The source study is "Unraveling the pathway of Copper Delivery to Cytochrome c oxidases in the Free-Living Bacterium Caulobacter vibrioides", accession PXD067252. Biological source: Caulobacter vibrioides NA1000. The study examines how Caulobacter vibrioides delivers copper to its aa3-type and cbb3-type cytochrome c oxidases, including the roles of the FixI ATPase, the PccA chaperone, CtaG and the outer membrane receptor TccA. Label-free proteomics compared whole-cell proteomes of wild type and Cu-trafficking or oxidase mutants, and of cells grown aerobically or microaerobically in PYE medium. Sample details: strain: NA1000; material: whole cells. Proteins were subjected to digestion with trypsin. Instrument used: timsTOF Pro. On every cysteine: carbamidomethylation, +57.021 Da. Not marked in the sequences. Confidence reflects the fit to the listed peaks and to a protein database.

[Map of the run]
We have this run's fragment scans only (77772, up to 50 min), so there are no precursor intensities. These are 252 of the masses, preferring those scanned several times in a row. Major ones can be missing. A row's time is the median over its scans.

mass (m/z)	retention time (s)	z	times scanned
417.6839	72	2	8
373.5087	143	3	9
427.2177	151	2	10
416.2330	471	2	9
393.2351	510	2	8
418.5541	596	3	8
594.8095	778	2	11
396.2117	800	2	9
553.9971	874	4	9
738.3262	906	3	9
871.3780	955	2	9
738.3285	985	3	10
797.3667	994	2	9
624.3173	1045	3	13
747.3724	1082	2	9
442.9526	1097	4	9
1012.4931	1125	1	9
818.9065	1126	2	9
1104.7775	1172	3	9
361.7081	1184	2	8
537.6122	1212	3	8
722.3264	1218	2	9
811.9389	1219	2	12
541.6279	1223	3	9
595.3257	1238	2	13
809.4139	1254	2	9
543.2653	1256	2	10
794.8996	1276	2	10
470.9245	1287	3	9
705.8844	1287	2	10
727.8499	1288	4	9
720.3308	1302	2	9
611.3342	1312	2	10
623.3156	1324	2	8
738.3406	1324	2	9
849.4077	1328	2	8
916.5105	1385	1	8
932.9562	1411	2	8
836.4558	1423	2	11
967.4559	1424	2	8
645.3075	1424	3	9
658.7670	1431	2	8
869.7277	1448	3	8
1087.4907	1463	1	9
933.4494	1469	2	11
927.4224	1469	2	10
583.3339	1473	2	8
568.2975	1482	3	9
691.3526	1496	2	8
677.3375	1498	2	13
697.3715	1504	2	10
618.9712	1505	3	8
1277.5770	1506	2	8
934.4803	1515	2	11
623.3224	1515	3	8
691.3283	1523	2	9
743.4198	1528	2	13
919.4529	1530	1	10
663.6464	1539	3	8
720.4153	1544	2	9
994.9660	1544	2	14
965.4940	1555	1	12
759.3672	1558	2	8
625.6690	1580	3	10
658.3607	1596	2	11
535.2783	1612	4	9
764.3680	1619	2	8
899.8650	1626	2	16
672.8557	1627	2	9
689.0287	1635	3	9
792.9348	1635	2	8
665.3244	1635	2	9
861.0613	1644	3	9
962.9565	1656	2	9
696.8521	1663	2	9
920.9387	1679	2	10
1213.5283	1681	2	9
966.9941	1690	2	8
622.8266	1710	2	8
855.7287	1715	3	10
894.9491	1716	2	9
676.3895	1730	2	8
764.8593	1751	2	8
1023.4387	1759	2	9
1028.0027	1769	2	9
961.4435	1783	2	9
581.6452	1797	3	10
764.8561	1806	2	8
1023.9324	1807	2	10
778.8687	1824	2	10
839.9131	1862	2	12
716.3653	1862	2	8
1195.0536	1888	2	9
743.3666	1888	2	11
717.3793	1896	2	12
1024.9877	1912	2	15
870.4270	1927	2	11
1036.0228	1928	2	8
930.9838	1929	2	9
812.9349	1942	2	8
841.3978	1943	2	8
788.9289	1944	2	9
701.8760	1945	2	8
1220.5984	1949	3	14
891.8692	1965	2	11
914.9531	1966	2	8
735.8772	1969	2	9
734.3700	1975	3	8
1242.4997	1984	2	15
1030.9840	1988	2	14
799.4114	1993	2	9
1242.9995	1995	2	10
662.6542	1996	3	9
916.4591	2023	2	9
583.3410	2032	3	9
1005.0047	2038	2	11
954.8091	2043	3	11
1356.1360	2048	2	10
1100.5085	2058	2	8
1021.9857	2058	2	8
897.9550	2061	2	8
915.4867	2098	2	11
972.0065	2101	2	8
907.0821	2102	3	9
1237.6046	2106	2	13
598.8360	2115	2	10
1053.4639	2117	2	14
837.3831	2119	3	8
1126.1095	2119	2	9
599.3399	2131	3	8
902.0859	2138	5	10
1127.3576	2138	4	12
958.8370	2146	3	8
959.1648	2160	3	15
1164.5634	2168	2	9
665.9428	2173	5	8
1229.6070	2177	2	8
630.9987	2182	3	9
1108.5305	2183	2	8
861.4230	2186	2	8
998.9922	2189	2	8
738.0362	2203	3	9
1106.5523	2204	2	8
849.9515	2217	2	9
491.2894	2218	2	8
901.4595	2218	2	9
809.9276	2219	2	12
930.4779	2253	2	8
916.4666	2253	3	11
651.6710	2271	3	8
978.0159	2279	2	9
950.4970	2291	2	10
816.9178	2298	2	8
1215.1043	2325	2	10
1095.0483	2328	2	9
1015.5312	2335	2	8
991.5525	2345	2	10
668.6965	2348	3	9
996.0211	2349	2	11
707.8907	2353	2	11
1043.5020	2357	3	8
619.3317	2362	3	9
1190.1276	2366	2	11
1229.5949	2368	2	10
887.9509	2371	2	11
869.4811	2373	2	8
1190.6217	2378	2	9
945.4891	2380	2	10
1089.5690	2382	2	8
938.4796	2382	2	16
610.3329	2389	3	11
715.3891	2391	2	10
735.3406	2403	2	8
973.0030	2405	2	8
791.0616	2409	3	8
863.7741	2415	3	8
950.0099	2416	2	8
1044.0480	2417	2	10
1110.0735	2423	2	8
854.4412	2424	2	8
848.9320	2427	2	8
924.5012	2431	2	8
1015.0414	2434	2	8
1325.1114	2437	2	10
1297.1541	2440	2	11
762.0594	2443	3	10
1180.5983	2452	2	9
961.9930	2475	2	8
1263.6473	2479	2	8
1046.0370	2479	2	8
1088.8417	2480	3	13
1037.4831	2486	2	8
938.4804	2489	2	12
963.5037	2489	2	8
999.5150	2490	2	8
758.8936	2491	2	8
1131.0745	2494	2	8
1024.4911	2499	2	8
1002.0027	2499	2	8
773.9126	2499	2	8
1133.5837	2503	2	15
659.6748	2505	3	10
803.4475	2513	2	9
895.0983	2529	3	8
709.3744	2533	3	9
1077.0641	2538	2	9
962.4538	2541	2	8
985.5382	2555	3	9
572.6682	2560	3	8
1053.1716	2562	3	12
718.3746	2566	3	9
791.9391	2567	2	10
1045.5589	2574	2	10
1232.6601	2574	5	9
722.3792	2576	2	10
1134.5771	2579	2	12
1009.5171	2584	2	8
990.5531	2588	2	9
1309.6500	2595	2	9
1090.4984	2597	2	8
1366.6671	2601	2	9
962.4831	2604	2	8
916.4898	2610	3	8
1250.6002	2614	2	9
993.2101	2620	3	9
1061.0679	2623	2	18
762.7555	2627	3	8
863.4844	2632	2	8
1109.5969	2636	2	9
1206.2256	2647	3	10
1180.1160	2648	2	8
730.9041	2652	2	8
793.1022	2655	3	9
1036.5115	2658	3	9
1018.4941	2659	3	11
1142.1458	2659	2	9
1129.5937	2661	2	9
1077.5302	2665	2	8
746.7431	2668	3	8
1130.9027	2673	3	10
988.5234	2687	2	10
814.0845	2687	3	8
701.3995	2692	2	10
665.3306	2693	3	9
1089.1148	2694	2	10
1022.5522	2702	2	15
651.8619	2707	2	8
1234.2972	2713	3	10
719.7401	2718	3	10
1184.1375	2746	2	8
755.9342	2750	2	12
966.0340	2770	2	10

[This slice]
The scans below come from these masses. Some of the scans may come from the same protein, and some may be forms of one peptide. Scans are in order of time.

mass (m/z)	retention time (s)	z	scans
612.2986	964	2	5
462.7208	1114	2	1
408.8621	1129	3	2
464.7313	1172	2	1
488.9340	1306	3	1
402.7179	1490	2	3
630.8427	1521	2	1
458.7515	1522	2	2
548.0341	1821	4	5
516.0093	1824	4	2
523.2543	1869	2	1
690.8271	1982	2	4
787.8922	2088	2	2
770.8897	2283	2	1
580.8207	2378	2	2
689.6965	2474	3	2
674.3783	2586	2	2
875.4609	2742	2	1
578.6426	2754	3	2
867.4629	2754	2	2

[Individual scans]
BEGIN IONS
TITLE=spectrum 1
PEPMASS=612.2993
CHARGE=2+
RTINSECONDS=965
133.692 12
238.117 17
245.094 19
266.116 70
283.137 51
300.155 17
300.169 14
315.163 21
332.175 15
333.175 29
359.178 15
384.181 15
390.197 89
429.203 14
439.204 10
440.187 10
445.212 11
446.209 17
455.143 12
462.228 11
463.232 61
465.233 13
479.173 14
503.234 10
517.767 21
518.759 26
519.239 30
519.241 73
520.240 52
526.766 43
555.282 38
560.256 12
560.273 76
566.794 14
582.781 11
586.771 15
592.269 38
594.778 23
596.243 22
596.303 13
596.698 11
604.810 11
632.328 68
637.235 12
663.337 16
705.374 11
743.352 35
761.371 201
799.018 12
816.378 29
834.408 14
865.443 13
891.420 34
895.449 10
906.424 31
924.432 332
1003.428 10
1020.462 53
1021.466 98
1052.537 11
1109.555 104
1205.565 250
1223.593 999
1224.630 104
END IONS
Peak identities: y(3)+ (333.175); y(4)+ (390.197); y(5)+ (519.241); y(6)+ (632.328); y(7)+ (761.371); y(8)+ (924.432); y(9)+ (1052.537); y(9)++ (526.766); y(10)+ (1109.555); y(10)++ (555.282); b(3)+ (300.169); b(4)+ (463.232); b(5)+ (592.269); b(7)+ (834.408); b(8)+ (891.420); b(8)++ (446.209); b(9)+ (1020.462); y(3)-H2O+ (315.163); y(7)-H2O+ (743.352); y(8)-H2O+ (906.424); y(9)-H2O++ (517.767); b(3)-NH3+ (283.137); b(4)-H2O+ (445.212); b(7)-H2O+ (816.378); b(9)-NH3+ (1003.428); p+ (1223.593); int(LEG) (300.155); y(5)+ M+1 (520.240)
What it could be:
1) NGKYELEGEGK: secure, 99%
Protein: Enolase (eno, B8GW68)

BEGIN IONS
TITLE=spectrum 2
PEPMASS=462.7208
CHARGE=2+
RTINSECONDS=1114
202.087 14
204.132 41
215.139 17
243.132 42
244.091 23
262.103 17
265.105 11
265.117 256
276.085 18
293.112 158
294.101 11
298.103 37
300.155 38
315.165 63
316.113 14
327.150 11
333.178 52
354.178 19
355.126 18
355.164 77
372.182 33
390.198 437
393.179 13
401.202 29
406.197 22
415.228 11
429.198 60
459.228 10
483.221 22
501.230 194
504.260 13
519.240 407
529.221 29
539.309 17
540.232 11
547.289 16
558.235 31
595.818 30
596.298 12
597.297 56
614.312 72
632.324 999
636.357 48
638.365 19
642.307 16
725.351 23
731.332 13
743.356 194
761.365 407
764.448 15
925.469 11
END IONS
Compared with scan 1, the neutral mass is about 299.16 Da lighter. Shared peaks include that scan's y(3)+, y(4)+, y(5)+, y(6)+ and y(7)+. Moved by the same mass: scan 1's b(5)+ to 293.112 (b(2)+ here).
Peak identities: y(2)+ (204.132); y(3)+ (333.178); y(4)+ (390.198); y(5)+ (519.240); y(6)+ (632.324); y(7)+ (761.365); b(2)+ (293.112); b(3)+ (406.197); y(3)-H2O+ (315.165); y(5)-H2O+ (501.230); y(6)-H2O+ (614.312); y(7)-H2O+ (743.356); a(2)+ (265.117); int(EL-CO) (215.139); int(EL) (243.132); int(GEG) (244.091); int(EGE-H2O) (298.103); int(LEG) (300.155); int(EGE) (316.113); int(ELEG) (429.198)
What it could be:
1) YELEGEGK: secure, 99%
Protein: Enolase (eno, B8GW68)

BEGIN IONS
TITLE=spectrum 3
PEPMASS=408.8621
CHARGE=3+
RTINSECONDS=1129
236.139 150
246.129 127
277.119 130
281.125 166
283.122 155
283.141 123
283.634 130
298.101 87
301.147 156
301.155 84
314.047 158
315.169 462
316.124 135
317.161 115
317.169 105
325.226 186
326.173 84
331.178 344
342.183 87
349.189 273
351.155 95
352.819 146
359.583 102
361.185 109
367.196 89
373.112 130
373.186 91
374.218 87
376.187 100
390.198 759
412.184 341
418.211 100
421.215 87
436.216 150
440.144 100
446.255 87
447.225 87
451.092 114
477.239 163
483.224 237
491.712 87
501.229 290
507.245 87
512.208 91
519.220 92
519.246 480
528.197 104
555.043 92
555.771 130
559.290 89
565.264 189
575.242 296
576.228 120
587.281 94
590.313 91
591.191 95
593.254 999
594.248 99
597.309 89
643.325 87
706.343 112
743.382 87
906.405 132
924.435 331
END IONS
Against scan 1, the neutral mass is about 0.98 Da heavier. Shared peaks include that scan's y(4)+, y(5)+ and y(8)+. Moved by the same mass: that scan's b(3)+ to 301.147, b(5)+ to 593.254.
Peak identities: y(4)+ (390.198); y(5)+ (519.246); y(8)+ (924.435); b(3)+ (301.147); b(5)+ (593.254); b(6)+ (706.343); y(3)-H2O+ (315.169); y(5)-H2O+ (501.229); y(8)-H2O+ (906.405); b(3)-H2O+ (283.141); b(5)-H2O+ (575.242); b(5)-NH3+ (576.228); a(5)+ (565.264); int(GKY) (349.189)
What it could be:
1) N(deam)GKYELEGEGK: uncertain, 55%
Protein: Enolase (eno, B8GW68), if the peptide is right

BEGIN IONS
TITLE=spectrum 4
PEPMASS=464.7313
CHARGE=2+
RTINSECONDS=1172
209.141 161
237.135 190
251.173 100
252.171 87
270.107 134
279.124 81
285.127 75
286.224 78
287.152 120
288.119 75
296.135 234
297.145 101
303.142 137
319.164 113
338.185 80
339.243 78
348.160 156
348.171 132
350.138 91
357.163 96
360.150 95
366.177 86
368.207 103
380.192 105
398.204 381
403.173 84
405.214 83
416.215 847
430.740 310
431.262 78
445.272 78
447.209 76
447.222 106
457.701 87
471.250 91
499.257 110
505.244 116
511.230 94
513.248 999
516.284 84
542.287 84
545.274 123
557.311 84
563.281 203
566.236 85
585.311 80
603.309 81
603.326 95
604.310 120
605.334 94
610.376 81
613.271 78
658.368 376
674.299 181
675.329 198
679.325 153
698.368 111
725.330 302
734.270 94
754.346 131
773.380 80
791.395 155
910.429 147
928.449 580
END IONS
Peak identities: y(3)+ (319.164); y(4)+ (416.215); y(5)+ (563.281); y(7)+ (791.395); b(2)+ (237.135); b(3)+ (366.177); b(4)+ (513.248); b(6)+ (725.330); y(4)-H2O+ (398.204); y(5)-H2O+ (545.274); y(7)-H2O+ (773.380); b(3)-H2O+ (348.171); a(2)+ (209.141); a(3)+ (338.185); p+ (928.449); int(PDG) (270.107)
What it could be:
1) HVEFPDGK: secure, 99%
Protein: Adenosylhomocysteinase (ahcY, Q9ABH0)

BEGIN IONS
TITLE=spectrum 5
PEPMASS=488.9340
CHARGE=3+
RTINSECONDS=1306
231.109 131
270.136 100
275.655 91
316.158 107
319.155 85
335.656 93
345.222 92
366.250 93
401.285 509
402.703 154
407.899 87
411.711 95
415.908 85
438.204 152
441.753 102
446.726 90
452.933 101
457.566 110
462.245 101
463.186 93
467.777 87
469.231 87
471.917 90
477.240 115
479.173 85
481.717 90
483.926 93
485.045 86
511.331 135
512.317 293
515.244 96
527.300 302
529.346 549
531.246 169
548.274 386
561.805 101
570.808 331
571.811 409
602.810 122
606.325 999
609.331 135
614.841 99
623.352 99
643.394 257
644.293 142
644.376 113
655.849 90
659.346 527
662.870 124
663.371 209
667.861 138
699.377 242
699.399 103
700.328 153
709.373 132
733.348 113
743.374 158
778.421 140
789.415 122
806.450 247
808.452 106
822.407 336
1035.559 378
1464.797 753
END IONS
Peak identities: y(3)+ (401.285); y(4)+ (529.346); y(5)+ (643.394); y(6)+ (806.450); y(7)++ (467.777); b(5)+ (531.246); b(6)+ (659.346); b(7)+ (822.407); b(7)++ (411.711); y(4)-H2O+ (511.331); y(4)-NH3+ (512.317); y(6)-NH3+ (789.415); y(10)-NH3++ (623.352); b(7)-H2O++ (402.703); p+ (1464.797)
What it could be:
1) SDRTAKYNQLLR: probable, 90%
Protein: Enolase (eno, B8GW68)

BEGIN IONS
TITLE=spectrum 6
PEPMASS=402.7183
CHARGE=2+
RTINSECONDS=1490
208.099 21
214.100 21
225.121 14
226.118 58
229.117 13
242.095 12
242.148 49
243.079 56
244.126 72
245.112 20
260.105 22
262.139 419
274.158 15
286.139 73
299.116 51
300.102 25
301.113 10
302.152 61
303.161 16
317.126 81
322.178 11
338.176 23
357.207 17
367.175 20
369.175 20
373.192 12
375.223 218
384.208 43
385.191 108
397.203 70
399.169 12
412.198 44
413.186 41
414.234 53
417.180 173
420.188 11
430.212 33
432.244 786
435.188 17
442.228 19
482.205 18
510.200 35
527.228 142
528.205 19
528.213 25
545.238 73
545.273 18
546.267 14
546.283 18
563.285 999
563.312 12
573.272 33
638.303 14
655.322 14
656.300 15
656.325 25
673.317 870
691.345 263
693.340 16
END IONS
Peak identities: y(2)+ (262.139); y(3)+ (375.223); y(4)+ (432.244); y(5)+ (563.285); y(6)+ (691.345); b(2)+ (242.148); b(3)+ (373.192); b(4)+ (430.212); y(2)-H2O+ (244.126); y(2)-NH3+ (245.112); y(3)-H2O+ (357.207); y(4)-H2O+ (414.234); y(5)-H2O+ (545.273); y(5)-NH3+ (546.267); b(2)-NH3+ (225.121); b(4)-H2O+ (412.198); b(4)-NH3+ (413.186); int(LD) (229.117); int(QM) (260.105); int(GLD) (286.139); int(MGL) (302.152); int(QMG) (317.126); int(MGLD) (417.180)
What it could be:
1) LQMGLDK: secure, 99%
Protein: Enolase (eno, B8GW68)

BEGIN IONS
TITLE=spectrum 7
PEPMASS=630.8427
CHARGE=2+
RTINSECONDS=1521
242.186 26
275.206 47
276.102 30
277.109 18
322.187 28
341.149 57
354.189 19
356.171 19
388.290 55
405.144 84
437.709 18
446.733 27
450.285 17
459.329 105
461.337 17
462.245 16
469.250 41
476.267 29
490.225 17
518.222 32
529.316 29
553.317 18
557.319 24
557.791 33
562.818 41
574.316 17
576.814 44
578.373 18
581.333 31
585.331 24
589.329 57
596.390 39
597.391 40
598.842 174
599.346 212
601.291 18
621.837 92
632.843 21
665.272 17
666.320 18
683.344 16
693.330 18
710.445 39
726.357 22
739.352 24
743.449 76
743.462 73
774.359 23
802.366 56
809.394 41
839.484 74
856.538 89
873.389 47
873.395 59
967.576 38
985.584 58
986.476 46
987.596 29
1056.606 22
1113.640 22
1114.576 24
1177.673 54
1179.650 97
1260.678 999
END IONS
Peak identities: y(2)+ (275.206); y(3)+ (388.290); y(4)+ (459.329); y(5)+ (596.390); y(6)+ (743.462); y(7)+ (856.538); y(8)+ (985.584); y(9)+ (1056.606); y(10)+ (1113.640); y(10)++ (557.319); b(3)+ (276.102); b(4)+ (405.144); b(5)+ (518.222); b(7)+ (802.366); b(8)+ (873.395); b(9)+ (986.476); b(10)+ (1114.576); b(10)++ (557.791); y(8)-H2O+ (967.576); b(8)-CH4SO+ (809.394); a(7)+ (774.359); p-CH4SO++ (598.842); p-H2O++ (621.837); p+ (1260.678); int(HAL) (322.187); int(FHA) (356.171); int(HALK) (450.285); p-CH4SO++ M+1 (599.346)
What it could be:
1) M(ox)GAEIFHALKK: secure, 99%
Protein: Enolase (eno, B8GW68)

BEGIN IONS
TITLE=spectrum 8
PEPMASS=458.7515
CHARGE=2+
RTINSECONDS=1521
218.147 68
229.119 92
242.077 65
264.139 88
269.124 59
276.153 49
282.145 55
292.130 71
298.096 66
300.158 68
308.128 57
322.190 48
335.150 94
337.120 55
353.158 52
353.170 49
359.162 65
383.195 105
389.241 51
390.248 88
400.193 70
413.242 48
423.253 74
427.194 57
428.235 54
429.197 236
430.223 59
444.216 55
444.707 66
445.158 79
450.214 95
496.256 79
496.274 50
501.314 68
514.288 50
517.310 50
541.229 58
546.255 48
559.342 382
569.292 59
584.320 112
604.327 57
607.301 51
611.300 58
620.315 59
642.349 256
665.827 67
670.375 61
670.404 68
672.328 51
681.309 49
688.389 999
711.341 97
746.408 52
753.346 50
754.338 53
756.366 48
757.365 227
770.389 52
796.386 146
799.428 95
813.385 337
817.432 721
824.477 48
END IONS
Peak identities: y(3)+ (389.241); y(5)+ (559.342); y(6)+ (688.389); y(7)+ (817.432); b(2)+ (229.119); b(7)+ (770.389); y(6)-H2O+ (670.375); y(7)-H2O+ (799.428); int(EGL-H2O) (282.145); int(EGL) (300.158); int(GLEI) (413.242); int(EEGL) (429.197)
What it could be:
1) VEEGLEIK: secure, 99%
Protein: RNA-binding protein ProXp-ala (CCNA_00110, A0A0H3C2S2)

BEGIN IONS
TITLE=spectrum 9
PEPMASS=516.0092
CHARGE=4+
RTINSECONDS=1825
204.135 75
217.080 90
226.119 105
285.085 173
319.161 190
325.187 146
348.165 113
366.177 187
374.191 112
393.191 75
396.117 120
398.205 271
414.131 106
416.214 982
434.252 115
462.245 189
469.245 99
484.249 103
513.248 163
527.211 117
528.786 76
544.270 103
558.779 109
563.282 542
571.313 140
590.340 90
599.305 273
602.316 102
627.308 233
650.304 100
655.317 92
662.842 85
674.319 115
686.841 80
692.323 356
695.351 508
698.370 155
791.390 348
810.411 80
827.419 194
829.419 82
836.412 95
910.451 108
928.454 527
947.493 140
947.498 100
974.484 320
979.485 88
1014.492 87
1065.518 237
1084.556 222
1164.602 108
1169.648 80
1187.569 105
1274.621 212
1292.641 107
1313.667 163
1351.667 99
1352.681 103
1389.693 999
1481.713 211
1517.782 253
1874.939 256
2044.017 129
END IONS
Against scan 4, the neutral mass is about 1132.56 Da heavier. Recurring here: that scan's y(3)+, y(4)+, y(5)+ and y(7)+.
Peak identities: y(2)+ (204.135); y(3)+ (319.161); y(4)+ (416.214); y(5)+ (563.282); y(6)+ (692.323); y(7)+ (791.390); y(8)+ (928.454); y(9)+ (1065.518); y(11)+ (1292.641); y(12)+ (1389.693); y(12)++ (695.351); y(13)+ (1517.782); y(16)+ (1874.939); y(4)-H2O+ (398.205); y(6)-H2O+ (674.319); y(8)-H2O+ (910.451); y(11)-H2O+ (1274.621); y(12)-NH3++ (686.841); b(8)-NH3+ (979.485); b(9)-NH3++ (558.779); b(10)-NH3++ (627.308); b(11)-NH3+ (1352.681); b(12)-NH3+ (1481.713); int(PQ) (226.119); int(PQV) (325.187); int(HVE-H2O) (348.165); int(HVE) (366.177); int(VHH) (374.191); int(PQVH) (462.245); int(HVEF) (513.248); int(PQVHH) (599.305); int(PQVHHV) (698.370)
What it could be:
1) WDEIKPQVHHVEFPDGK: secure, 99%
Protein: Adenosylhomocysteinase (ahcY, Q9ABH0)

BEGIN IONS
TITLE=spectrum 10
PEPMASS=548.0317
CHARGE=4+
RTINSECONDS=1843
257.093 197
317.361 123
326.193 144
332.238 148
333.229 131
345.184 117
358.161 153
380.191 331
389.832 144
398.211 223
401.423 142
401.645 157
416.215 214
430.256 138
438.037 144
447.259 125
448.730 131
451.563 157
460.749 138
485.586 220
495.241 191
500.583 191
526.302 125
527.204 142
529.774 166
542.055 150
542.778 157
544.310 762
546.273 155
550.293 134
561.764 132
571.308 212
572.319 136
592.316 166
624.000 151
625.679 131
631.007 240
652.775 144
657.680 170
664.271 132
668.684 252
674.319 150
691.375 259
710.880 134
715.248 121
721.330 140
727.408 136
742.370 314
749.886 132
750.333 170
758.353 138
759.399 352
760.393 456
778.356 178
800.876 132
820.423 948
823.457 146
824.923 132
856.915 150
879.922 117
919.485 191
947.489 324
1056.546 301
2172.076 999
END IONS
Compared with scan 9, the neutral mass is about 128.09 Da heavier. Shifted by that mass: that scan's y(3)+ to 447.259 (y(4)+ here), y(4)+ to 544.310 (y(5)+ here), y(5)+ to 691.375 (y(6)+ here), y(6)+ to 820.423 (y(7)+ here), y(7)+ to 919.485 (y(8)+ here).
Peak identities: y(4)+ (447.259); y(5)+ (544.310); y(6)+ (691.375); y(7)+ (820.423); y(8)+ (919.485); y(9)+ (1056.546); y(12)++ (710.880); y(13)++ (759.399); y(14)++ (823.457); b(12)++ (749.886); y(5)-H2O+ (526.302); int(DEI) (358.161)
What it could be:
1) WDEIKPQVHHVEFPDGKK: secure, 99%
Protein: Adenosylhomocysteinase (ahcY, Q9ABH0)

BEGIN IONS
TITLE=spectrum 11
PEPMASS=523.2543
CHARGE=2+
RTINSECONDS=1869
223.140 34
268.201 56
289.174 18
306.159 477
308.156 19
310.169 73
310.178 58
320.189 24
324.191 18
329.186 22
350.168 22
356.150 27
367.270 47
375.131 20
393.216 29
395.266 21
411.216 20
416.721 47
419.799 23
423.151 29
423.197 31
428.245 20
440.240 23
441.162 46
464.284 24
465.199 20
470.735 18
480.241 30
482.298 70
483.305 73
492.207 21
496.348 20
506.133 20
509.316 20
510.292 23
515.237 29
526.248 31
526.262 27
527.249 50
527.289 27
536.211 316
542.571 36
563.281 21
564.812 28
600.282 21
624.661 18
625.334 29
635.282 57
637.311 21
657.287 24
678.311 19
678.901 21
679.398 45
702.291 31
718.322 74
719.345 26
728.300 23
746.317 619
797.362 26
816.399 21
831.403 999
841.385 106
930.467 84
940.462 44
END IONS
Peak identities: y(2)+ (306.159); y(4)+ (536.211); y(5)+ (635.282); y(6)+ (718.322); y(7)+ (831.403); y(8)+ (930.467); b(5)+ (510.292); b(3)-H2O+ (310.178); b(4)-H2O+ (393.216); a(5)+ (482.298); int(VIT(-h2o)V) (395.266)
What it could be:
1) DVIT(-h2o)VDDMR: probable, 85%
Protein: Adenosylhomocysteinase (ahcY, Q9ABH0)

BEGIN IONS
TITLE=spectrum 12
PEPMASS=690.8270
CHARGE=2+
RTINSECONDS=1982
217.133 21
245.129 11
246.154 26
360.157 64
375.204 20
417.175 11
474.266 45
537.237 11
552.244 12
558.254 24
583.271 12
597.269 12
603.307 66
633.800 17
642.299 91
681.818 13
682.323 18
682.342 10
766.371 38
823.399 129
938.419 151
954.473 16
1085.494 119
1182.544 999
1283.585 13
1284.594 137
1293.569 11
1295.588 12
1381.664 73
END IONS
Peak identities: y(2)+ (246.154); y(4)+ (474.266); y(5)+ (603.307); y(6)+ (766.371); y(7)+ (823.399); y(8)+ (938.419); y(9)+ (1085.494); y(10)+ (1182.544); y(11)+ (1283.585); y(11)++ (642.299); b(5)+ (558.254); b(6)-H2O+ (597.269); p-H2O++ (681.818); int(PF-CO) (217.133); int(PF) (245.129); int(PFD) (360.157); int(PFDG) (417.175); p-H2O++ M+1 (682.323)
What it could be:
1) PTPFDGYEVEAR: secure, 99%
Protein: PDZ domain family protein (CCNA_00150, A0A0H3C2W3)

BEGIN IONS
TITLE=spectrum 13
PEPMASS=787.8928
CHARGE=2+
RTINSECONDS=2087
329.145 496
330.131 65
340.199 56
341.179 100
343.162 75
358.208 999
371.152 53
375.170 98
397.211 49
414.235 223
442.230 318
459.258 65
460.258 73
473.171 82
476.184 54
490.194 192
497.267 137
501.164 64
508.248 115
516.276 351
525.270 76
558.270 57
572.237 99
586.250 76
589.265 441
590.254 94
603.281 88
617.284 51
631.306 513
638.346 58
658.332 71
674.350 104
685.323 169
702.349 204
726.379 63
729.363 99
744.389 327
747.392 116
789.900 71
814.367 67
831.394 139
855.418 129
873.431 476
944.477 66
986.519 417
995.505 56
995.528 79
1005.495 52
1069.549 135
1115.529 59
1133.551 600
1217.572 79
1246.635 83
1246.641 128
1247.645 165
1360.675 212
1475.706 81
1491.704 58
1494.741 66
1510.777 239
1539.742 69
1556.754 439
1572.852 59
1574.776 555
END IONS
Peak identities: y(3)+ (358.208); y(4)+ (459.258); y(5)+ (516.276); y(6)+ (631.306); y(7)+ (744.389); y(8)+ (873.431); y(9)+ (986.519); y(10)+ (1133.551); y(11)+ (1246.635); y(12)+ (1360.675); y(13)+ (1475.706); b(3)+ (329.145); b(4)+ (442.230); b(5)+ (589.265); b(6)+ (702.349); b(7)+ (831.394); b(8)+ (944.477); b(11)+ (1217.572); y(3)-H2O+ (340.199); y(3)-NH3+ (341.179); y(7)-H2O+ (726.379); y(8)-H2O+ (855.418); y(10)-CH4SO+ (1069.549); y(10)-H2O++ (558.270); b(5)-CH4SO+ (525.270); b(5)-NH3+ (572.237); b(6)-CH4SO+ (638.346); b(6)-NH3+ (685.323); b(7)-NH3+ (814.367); b(9)-CH4SO+ (995.505); a(4)+ (414.235); a(6)+ (674.350); p+ (1574.776); int(DNL) (343.162); int(NLM(ox)) (375.170); int(DNLM(ox)) (490.194)
What it could be:
1) VDNLM(ox)IELDGTPNK: secure, 99%
Protein: Enolase (eno, B8GW68)

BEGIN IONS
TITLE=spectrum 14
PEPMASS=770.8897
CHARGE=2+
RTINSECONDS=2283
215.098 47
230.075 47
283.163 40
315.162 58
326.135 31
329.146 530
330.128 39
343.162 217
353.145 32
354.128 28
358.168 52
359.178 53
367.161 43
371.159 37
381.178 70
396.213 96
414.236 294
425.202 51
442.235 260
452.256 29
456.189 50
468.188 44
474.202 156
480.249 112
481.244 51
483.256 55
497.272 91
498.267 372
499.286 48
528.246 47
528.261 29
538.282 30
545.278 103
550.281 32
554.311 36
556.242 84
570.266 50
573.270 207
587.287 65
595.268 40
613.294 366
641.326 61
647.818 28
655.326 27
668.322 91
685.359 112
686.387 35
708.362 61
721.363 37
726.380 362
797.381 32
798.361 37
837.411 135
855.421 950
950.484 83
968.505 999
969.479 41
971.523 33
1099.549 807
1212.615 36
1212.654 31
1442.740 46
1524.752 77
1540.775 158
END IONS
Against scan 13, the neutral mass is about 34.01 Da lighter. The peaks in common include that scan's b(3)+ and b(4)+. Shifted by that mass: scan 13's y(10)+ to 1099.549.
Peak identities: y(5)+ (498.267); y(6)+ (613.294); y(7)+ (726.380); y(8)+ (855.421); y(9)+ (968.505); y(10)+ (1099.549); y(10)++ (550.281); b(3)+ (329.146); b(4)+ (442.235); b(5)+ (573.270); y(5)-NH3+ (481.244); y(7)-H2O+ (708.362); y(8)-H2O+ (837.411); y(9)-H2O+ (950.484); y(12)-NH3++ (655.326); b(4)-NH3+ (425.202); b(5)-NH3+ (556.242); b(7)-H2O+ (797.381); b(7)-NH3+ (798.361); a(4)+ (414.236); a(5)+ (545.278); p+ (1540.775); int(DN) (230.075); int(DNL) (343.162); int(DGT(-h2o)P) (353.145); int(DNLM) (474.202)
What it could be:
1) VDNLMIELDGT(-h2o)PNK: probable, 85%
Protein: Enolase (eno, B8GW68)

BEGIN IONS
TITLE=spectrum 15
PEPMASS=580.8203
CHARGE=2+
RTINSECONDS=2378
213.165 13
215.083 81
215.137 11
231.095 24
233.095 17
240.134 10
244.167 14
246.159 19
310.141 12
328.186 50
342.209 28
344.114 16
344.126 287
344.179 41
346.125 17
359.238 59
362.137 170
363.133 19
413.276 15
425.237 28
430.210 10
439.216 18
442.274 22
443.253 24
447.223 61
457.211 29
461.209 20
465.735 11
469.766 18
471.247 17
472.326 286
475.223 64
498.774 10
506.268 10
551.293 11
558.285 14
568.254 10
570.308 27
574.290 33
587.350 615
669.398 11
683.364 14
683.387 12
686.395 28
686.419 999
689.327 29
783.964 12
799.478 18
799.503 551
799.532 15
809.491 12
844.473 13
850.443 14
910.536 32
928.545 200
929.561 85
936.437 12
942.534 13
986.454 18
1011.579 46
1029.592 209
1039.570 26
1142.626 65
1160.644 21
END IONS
Peak identities: y(2)+ (246.159); y(3)+ (359.238); y(4)+ (472.326); y(5)+ (587.350); y(6)+ (686.419); y(7)+ (799.503); y(8)+ (928.545); y(9)+ (1029.592); b(2)+ (233.095); b(3)+ (362.137); b(4)+ (475.223); b(5)+ (574.290); y(3)-NH3+ (342.209); y(6)-NH3+ (669.398); y(8)-H2O+ (910.536); y(9)-H2O+ (1011.579); b(2)-H2O+ (215.083); b(3)-H2O+ (344.126); b(4)-H2O+ (457.211); a(4)+ (447.223); int(IVD) (328.186); int(TEI) (344.179)
What it could be:
1) MTEIVDIIAR: secure, 99%
Protein: Enolase (eno, B8GW68)

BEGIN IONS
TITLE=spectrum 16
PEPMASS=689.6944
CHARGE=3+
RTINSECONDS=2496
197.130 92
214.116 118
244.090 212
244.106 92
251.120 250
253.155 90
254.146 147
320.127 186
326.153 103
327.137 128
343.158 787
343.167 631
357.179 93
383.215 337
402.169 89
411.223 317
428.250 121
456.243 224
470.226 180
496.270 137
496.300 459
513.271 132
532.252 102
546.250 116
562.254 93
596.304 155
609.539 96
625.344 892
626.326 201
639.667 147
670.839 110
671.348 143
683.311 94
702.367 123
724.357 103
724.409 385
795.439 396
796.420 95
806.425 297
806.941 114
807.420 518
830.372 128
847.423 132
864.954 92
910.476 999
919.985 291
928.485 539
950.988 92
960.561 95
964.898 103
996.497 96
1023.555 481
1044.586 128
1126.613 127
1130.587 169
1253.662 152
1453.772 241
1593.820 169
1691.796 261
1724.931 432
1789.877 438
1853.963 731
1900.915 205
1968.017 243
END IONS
Peak identities: y(3)+ (383.215); y(4)+ (496.300); y(5)+ (625.344); y(6)+ (724.409); y(7)+ (795.439); y(8)+ (910.476); y(9)+ (1023.555); y(11)+ (1253.662); y(12)++ (670.839); y(13)+ (1453.772); y(15)++ (806.425); y(16)+ (1724.931); y(18)+ (1968.017); b(3)+ (343.158); b(4)+ (456.243); b(5)+ (513.271); y(15)-H2O+ (1593.820); b(6)-H2O+ (596.304); b(8)-H2O+ (796.420); a(4)+ (428.250); int(N(deam)QI) (357.179)
What it could be:
1) VN(deam)QIGTLSETIDAVELAHR: uncertain, 60%
2) VNQ(deam)IGTLSETIDAVELAHR: outside chance, 35%
The doubt is over which residue is modified.
Protein: Enolase (eno, B8GW68)

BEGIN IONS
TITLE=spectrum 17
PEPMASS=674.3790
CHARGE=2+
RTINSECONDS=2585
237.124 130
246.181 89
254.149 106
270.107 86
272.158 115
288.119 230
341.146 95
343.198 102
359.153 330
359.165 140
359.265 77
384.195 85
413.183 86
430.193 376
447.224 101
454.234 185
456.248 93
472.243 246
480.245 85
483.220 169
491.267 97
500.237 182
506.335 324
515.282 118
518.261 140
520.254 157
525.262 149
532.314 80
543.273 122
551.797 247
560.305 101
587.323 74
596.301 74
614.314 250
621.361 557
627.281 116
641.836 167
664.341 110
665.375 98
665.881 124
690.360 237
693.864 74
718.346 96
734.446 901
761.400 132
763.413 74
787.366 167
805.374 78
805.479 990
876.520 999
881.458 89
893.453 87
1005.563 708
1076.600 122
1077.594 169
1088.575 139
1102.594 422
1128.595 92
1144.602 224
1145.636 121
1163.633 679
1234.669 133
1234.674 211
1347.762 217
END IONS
Peak identities: y(2)+ (246.181); y(3)+ (359.265); y(4)+ (506.335); y(5)+ (621.361); y(6)+ (734.446); y(7)+ (805.479); y(8)+ (876.520); y(9)+ (1005.563); y(10)+ (1076.600); y(11)+ (1163.633); y(12)+ (1234.669); b(3)+ (272.158); b(4)+ (343.198); b(5)+ (472.243); b(6)+ (543.273); b(7)+ (614.314); b(3)-H2O+ (254.149); b(5)-H2O+ (454.234); b(6)-H2O+ (525.262); b(7)-H2O+ (596.301); a(6)+ (515.282); p-H2O++ (665.375); p+ (1347.762); int(SAE-H2O) (270.107); int(SAE) (288.119); int(ALDF) (447.224); p-H2O++ M+1 (665.881)
What it could be:
1) LASAEAALDFIVK: secure, 99%
Protein: Enolase (eno, B8GW68)

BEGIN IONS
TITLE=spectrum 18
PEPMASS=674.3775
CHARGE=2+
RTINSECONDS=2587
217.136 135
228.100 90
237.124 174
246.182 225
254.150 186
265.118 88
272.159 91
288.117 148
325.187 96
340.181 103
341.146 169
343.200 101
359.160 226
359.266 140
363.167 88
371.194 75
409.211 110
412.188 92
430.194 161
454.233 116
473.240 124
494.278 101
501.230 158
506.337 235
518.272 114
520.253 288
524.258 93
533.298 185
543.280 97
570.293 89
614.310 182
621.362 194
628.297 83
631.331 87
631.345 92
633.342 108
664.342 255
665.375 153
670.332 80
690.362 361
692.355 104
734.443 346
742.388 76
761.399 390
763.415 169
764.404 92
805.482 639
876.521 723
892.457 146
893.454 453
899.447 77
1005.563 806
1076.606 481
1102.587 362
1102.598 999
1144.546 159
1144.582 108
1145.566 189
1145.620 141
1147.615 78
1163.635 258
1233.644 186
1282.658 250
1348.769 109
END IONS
Same precursor as scan 17 and at about the same time. Recurring here: scan 17's y(4)+, y(5)+, y(6)+, y(7)+, y(8)+, y(9)+, y(10)+ and y(11)+.
Peak identities: y(2)+ (246.182); y(3)+ (359.266); y(4)+ (506.337); y(5)+ (621.362); y(6)+ (734.443); y(7)+ (805.482); y(8)+ (876.521); y(9)+ (1005.563); y(10)+ (1076.606); y(11)+ (1163.635); b(3)+ (272.159); b(4)+ (343.200); b(6)+ (543.280); b(7)+ (614.310); b(11)+ (1102.587); y(9)-H2O++ (494.278); y(11)-H2O+ (1145.620); b(3)-H2O+ (254.150); b(4)-H2O+ (325.187); b(5)-H2O+ (454.233); p-H2O++ (665.375); int(SAE) (288.117); int(ASAE) (359.160); int(AALD) (371.194)
What it could be:
1) LASAEAALDFIVK: secure, 99%
Protein: Enolase (eno, B8GW68)

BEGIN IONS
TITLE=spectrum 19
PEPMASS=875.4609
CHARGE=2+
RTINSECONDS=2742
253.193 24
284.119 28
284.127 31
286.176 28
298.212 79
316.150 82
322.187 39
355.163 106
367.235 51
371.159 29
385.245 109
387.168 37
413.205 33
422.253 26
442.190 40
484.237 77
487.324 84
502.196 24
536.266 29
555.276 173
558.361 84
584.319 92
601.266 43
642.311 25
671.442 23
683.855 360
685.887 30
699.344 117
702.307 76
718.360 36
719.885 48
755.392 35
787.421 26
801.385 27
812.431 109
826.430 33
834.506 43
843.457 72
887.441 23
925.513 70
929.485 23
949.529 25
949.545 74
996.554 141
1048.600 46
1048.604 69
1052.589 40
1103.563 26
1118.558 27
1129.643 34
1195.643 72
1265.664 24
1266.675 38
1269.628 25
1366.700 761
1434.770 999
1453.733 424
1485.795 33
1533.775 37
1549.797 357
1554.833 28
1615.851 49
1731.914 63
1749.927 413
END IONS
Peak identities: y(5)+ (487.324); y(6)+ (558.361); y(7)+ (671.442); y(8)+ (834.506); y(9)+ (949.529); y(10)+ (1048.604); y(11)+ (1195.643); y(12)+ (1266.675); y(14)+ (1434.770); y(15)+ (1549.797); b(3)+ (316.150); b(4)+ (413.205); b(5)+ (484.237); b(6)+ (555.276); b(7)+ (702.307); b(8)+ (801.385); y(15)-CH4SO+ (1485.795); p-CH4SO++ (843.457); int(DPA) (284.127); int(DPAA) (355.163); int(PAAM(ox)) (387.168); int(PAAM(ox)VD) (601.266)
What it could be:
1) SLDPAAM(ox)VDYLAGLVAK: secure, 99%
Protein: Enolase (eno, B8GW68)

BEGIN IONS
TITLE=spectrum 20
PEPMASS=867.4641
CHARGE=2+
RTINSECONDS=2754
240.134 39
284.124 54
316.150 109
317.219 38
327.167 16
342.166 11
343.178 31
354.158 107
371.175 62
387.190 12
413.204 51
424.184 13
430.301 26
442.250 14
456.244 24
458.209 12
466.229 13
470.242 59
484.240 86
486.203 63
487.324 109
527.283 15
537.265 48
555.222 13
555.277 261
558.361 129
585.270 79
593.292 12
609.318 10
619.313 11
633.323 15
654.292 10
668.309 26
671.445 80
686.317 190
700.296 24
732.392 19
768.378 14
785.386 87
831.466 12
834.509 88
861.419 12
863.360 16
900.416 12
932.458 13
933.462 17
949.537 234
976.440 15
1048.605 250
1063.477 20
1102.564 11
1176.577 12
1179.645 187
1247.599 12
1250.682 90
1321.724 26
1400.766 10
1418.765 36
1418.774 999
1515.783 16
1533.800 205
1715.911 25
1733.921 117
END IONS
Against scan 19, this peptide measures about 15.99 Da lighter. The peaks in common include scan 19's b(5)+, b(6)+, y(5)+, y(6)+, y(7)+, y(8)+, y(9)+ and y(10)+. Shifted by that mass: that scan's b(7)+ to 686.317, b(8)+ to 785.386, y(11)+ to 1179.645, y(12)+ to 1250.682, y(14)+ to 1418.774.
Peak identities: y(3)+ (317.219); y(4)+ (430.301); y(5)+ (487.324); y(6)+ (558.361); y(7)+ (671.445); y(8)+ (834.509); y(9)+ (949.537); y(10)+ (1048.605); y(11)+ (1179.645); y(12)+ (1250.682); y(13)+ (1321.724); y(14)+ (1418.774); y(15)+ (1533.800); b(3)+ (316.150); b(4)+ (413.204); b(5)+ (484.240); b(6)+ (555.277); b(7)+ (686.317); b(8)+ (785.386); b(9)+ (900.416); b(10)+ (1063.477); b(12)+ (1247.599); y(14)-H2O+ (1400.766); y(15)-H2O+ (1515.783); b(5)-H2O+ (466.229); b(6)-H2O+ (537.265); b(7)-H2O+ (668.309); a(5)+ (456.244); a(6)+ (527.283); p+ (1733.921); int(PAA) (240.134); int(DPA) (284.124); int(PAAM) (371.175); int(PAAMV) (470.242); int(PAAMVD) (585.270)
What it could be:
1) SLDPAAMVDYLAGLVAK: secure, 99%
Protein: Enolase (eno, B8GW68)

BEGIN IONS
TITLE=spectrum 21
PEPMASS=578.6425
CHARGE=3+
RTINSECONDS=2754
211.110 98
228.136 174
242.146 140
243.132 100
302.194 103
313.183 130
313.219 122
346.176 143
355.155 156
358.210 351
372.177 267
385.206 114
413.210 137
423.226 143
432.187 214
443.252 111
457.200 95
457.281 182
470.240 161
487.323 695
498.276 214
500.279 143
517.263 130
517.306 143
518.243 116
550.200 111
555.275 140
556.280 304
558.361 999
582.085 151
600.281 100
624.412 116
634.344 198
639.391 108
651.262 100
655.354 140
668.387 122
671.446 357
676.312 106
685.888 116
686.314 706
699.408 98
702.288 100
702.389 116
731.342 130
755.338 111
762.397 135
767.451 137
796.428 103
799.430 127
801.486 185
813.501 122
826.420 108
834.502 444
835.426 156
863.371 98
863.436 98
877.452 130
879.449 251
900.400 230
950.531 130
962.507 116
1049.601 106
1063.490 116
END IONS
Same neutral mass as scan 20, at another charge and at about the same time. The peaks in common include that scan's b(6)+, b(7)+, b(9)+, b(10)+, y(5)+, y(6)+, y(7)+ and y(8)+.
Peak identities: y(5)+ (487.323); y(6)+ (558.361); y(7)+ (671.446); y(8)+ (834.502); b(4)+ (413.210); b(6)+ (555.275); b(7)+ (686.314); b(9)+ (900.400); b(10)+ (1063.490); a(4)+ (385.206); int(PAAMV) (470.240)
What it could be:
1) SLDPAAMVDYLAGLVAK: probable, 90%
Protein: Enolase (eno, B8GW68)

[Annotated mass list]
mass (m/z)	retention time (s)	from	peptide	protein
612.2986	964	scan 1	NGKYELEGEGK	eno
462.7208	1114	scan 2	YELEGEGK	eno
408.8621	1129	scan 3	N(deam)GKYELEGEGK (uncertain)	eno, if the peptide is right
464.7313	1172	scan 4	HVEFPDGK	ahcY
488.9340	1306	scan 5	SDRTAKYNQLLR	eno
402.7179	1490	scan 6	LQMGLDK	eno
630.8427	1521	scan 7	M(ox)GAEIFHALKK	eno
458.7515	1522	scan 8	VEEGLEIK	RNA-binding protein ProXp-ala (A0A0H3C2S2)
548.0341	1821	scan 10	WDEIKPQVHHVEFPDGKK	ahcY
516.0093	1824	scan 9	WDEIKPQVHHVEFPDGK	ahcY
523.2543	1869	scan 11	DVIT(-h2o)VDDMR	ahcY
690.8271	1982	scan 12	PTPFDGYEVEAR	PDZ domain family protein (A0A0H3C2W3)
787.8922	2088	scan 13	VDNLM(ox)IELDGTPNK	eno
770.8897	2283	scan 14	VDNLMIELDGT(-h2o)PNK	eno
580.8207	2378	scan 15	MTEIVDIIAR	eno
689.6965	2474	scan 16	VN(deam)QIGTLSETIDAVELAHR (site uncertain)	eno
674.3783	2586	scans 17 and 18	LASAEAALDFIVK	eno
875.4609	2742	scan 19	SLDPAAM(ox)VDYLAGLVAK	eno
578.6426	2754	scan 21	SLDPAAMVDYLAGLVAK	eno
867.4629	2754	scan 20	SLDPAAMVDYLAGLVAK	eno

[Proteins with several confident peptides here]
- Scans 1, 2, 5, 6, 7, 13, 14, 15, 16, 17, 18, 19, 20 and 21: 10 peptides of Enolase (eno, B8GW68). These scans cover residues 1-10, 90-103, 181-191, 212-224, 251-278, 322-328, 338-356 and 395-406 of its 426 residues. Scan 3 may belong here too.
- Scans 4, 9, 10 and 11: 4 peptides of Adenosylhomocysteinase (ahcY, Q9ABH0). These scans cover residues 313-321 and 349-366 of its 463 residues.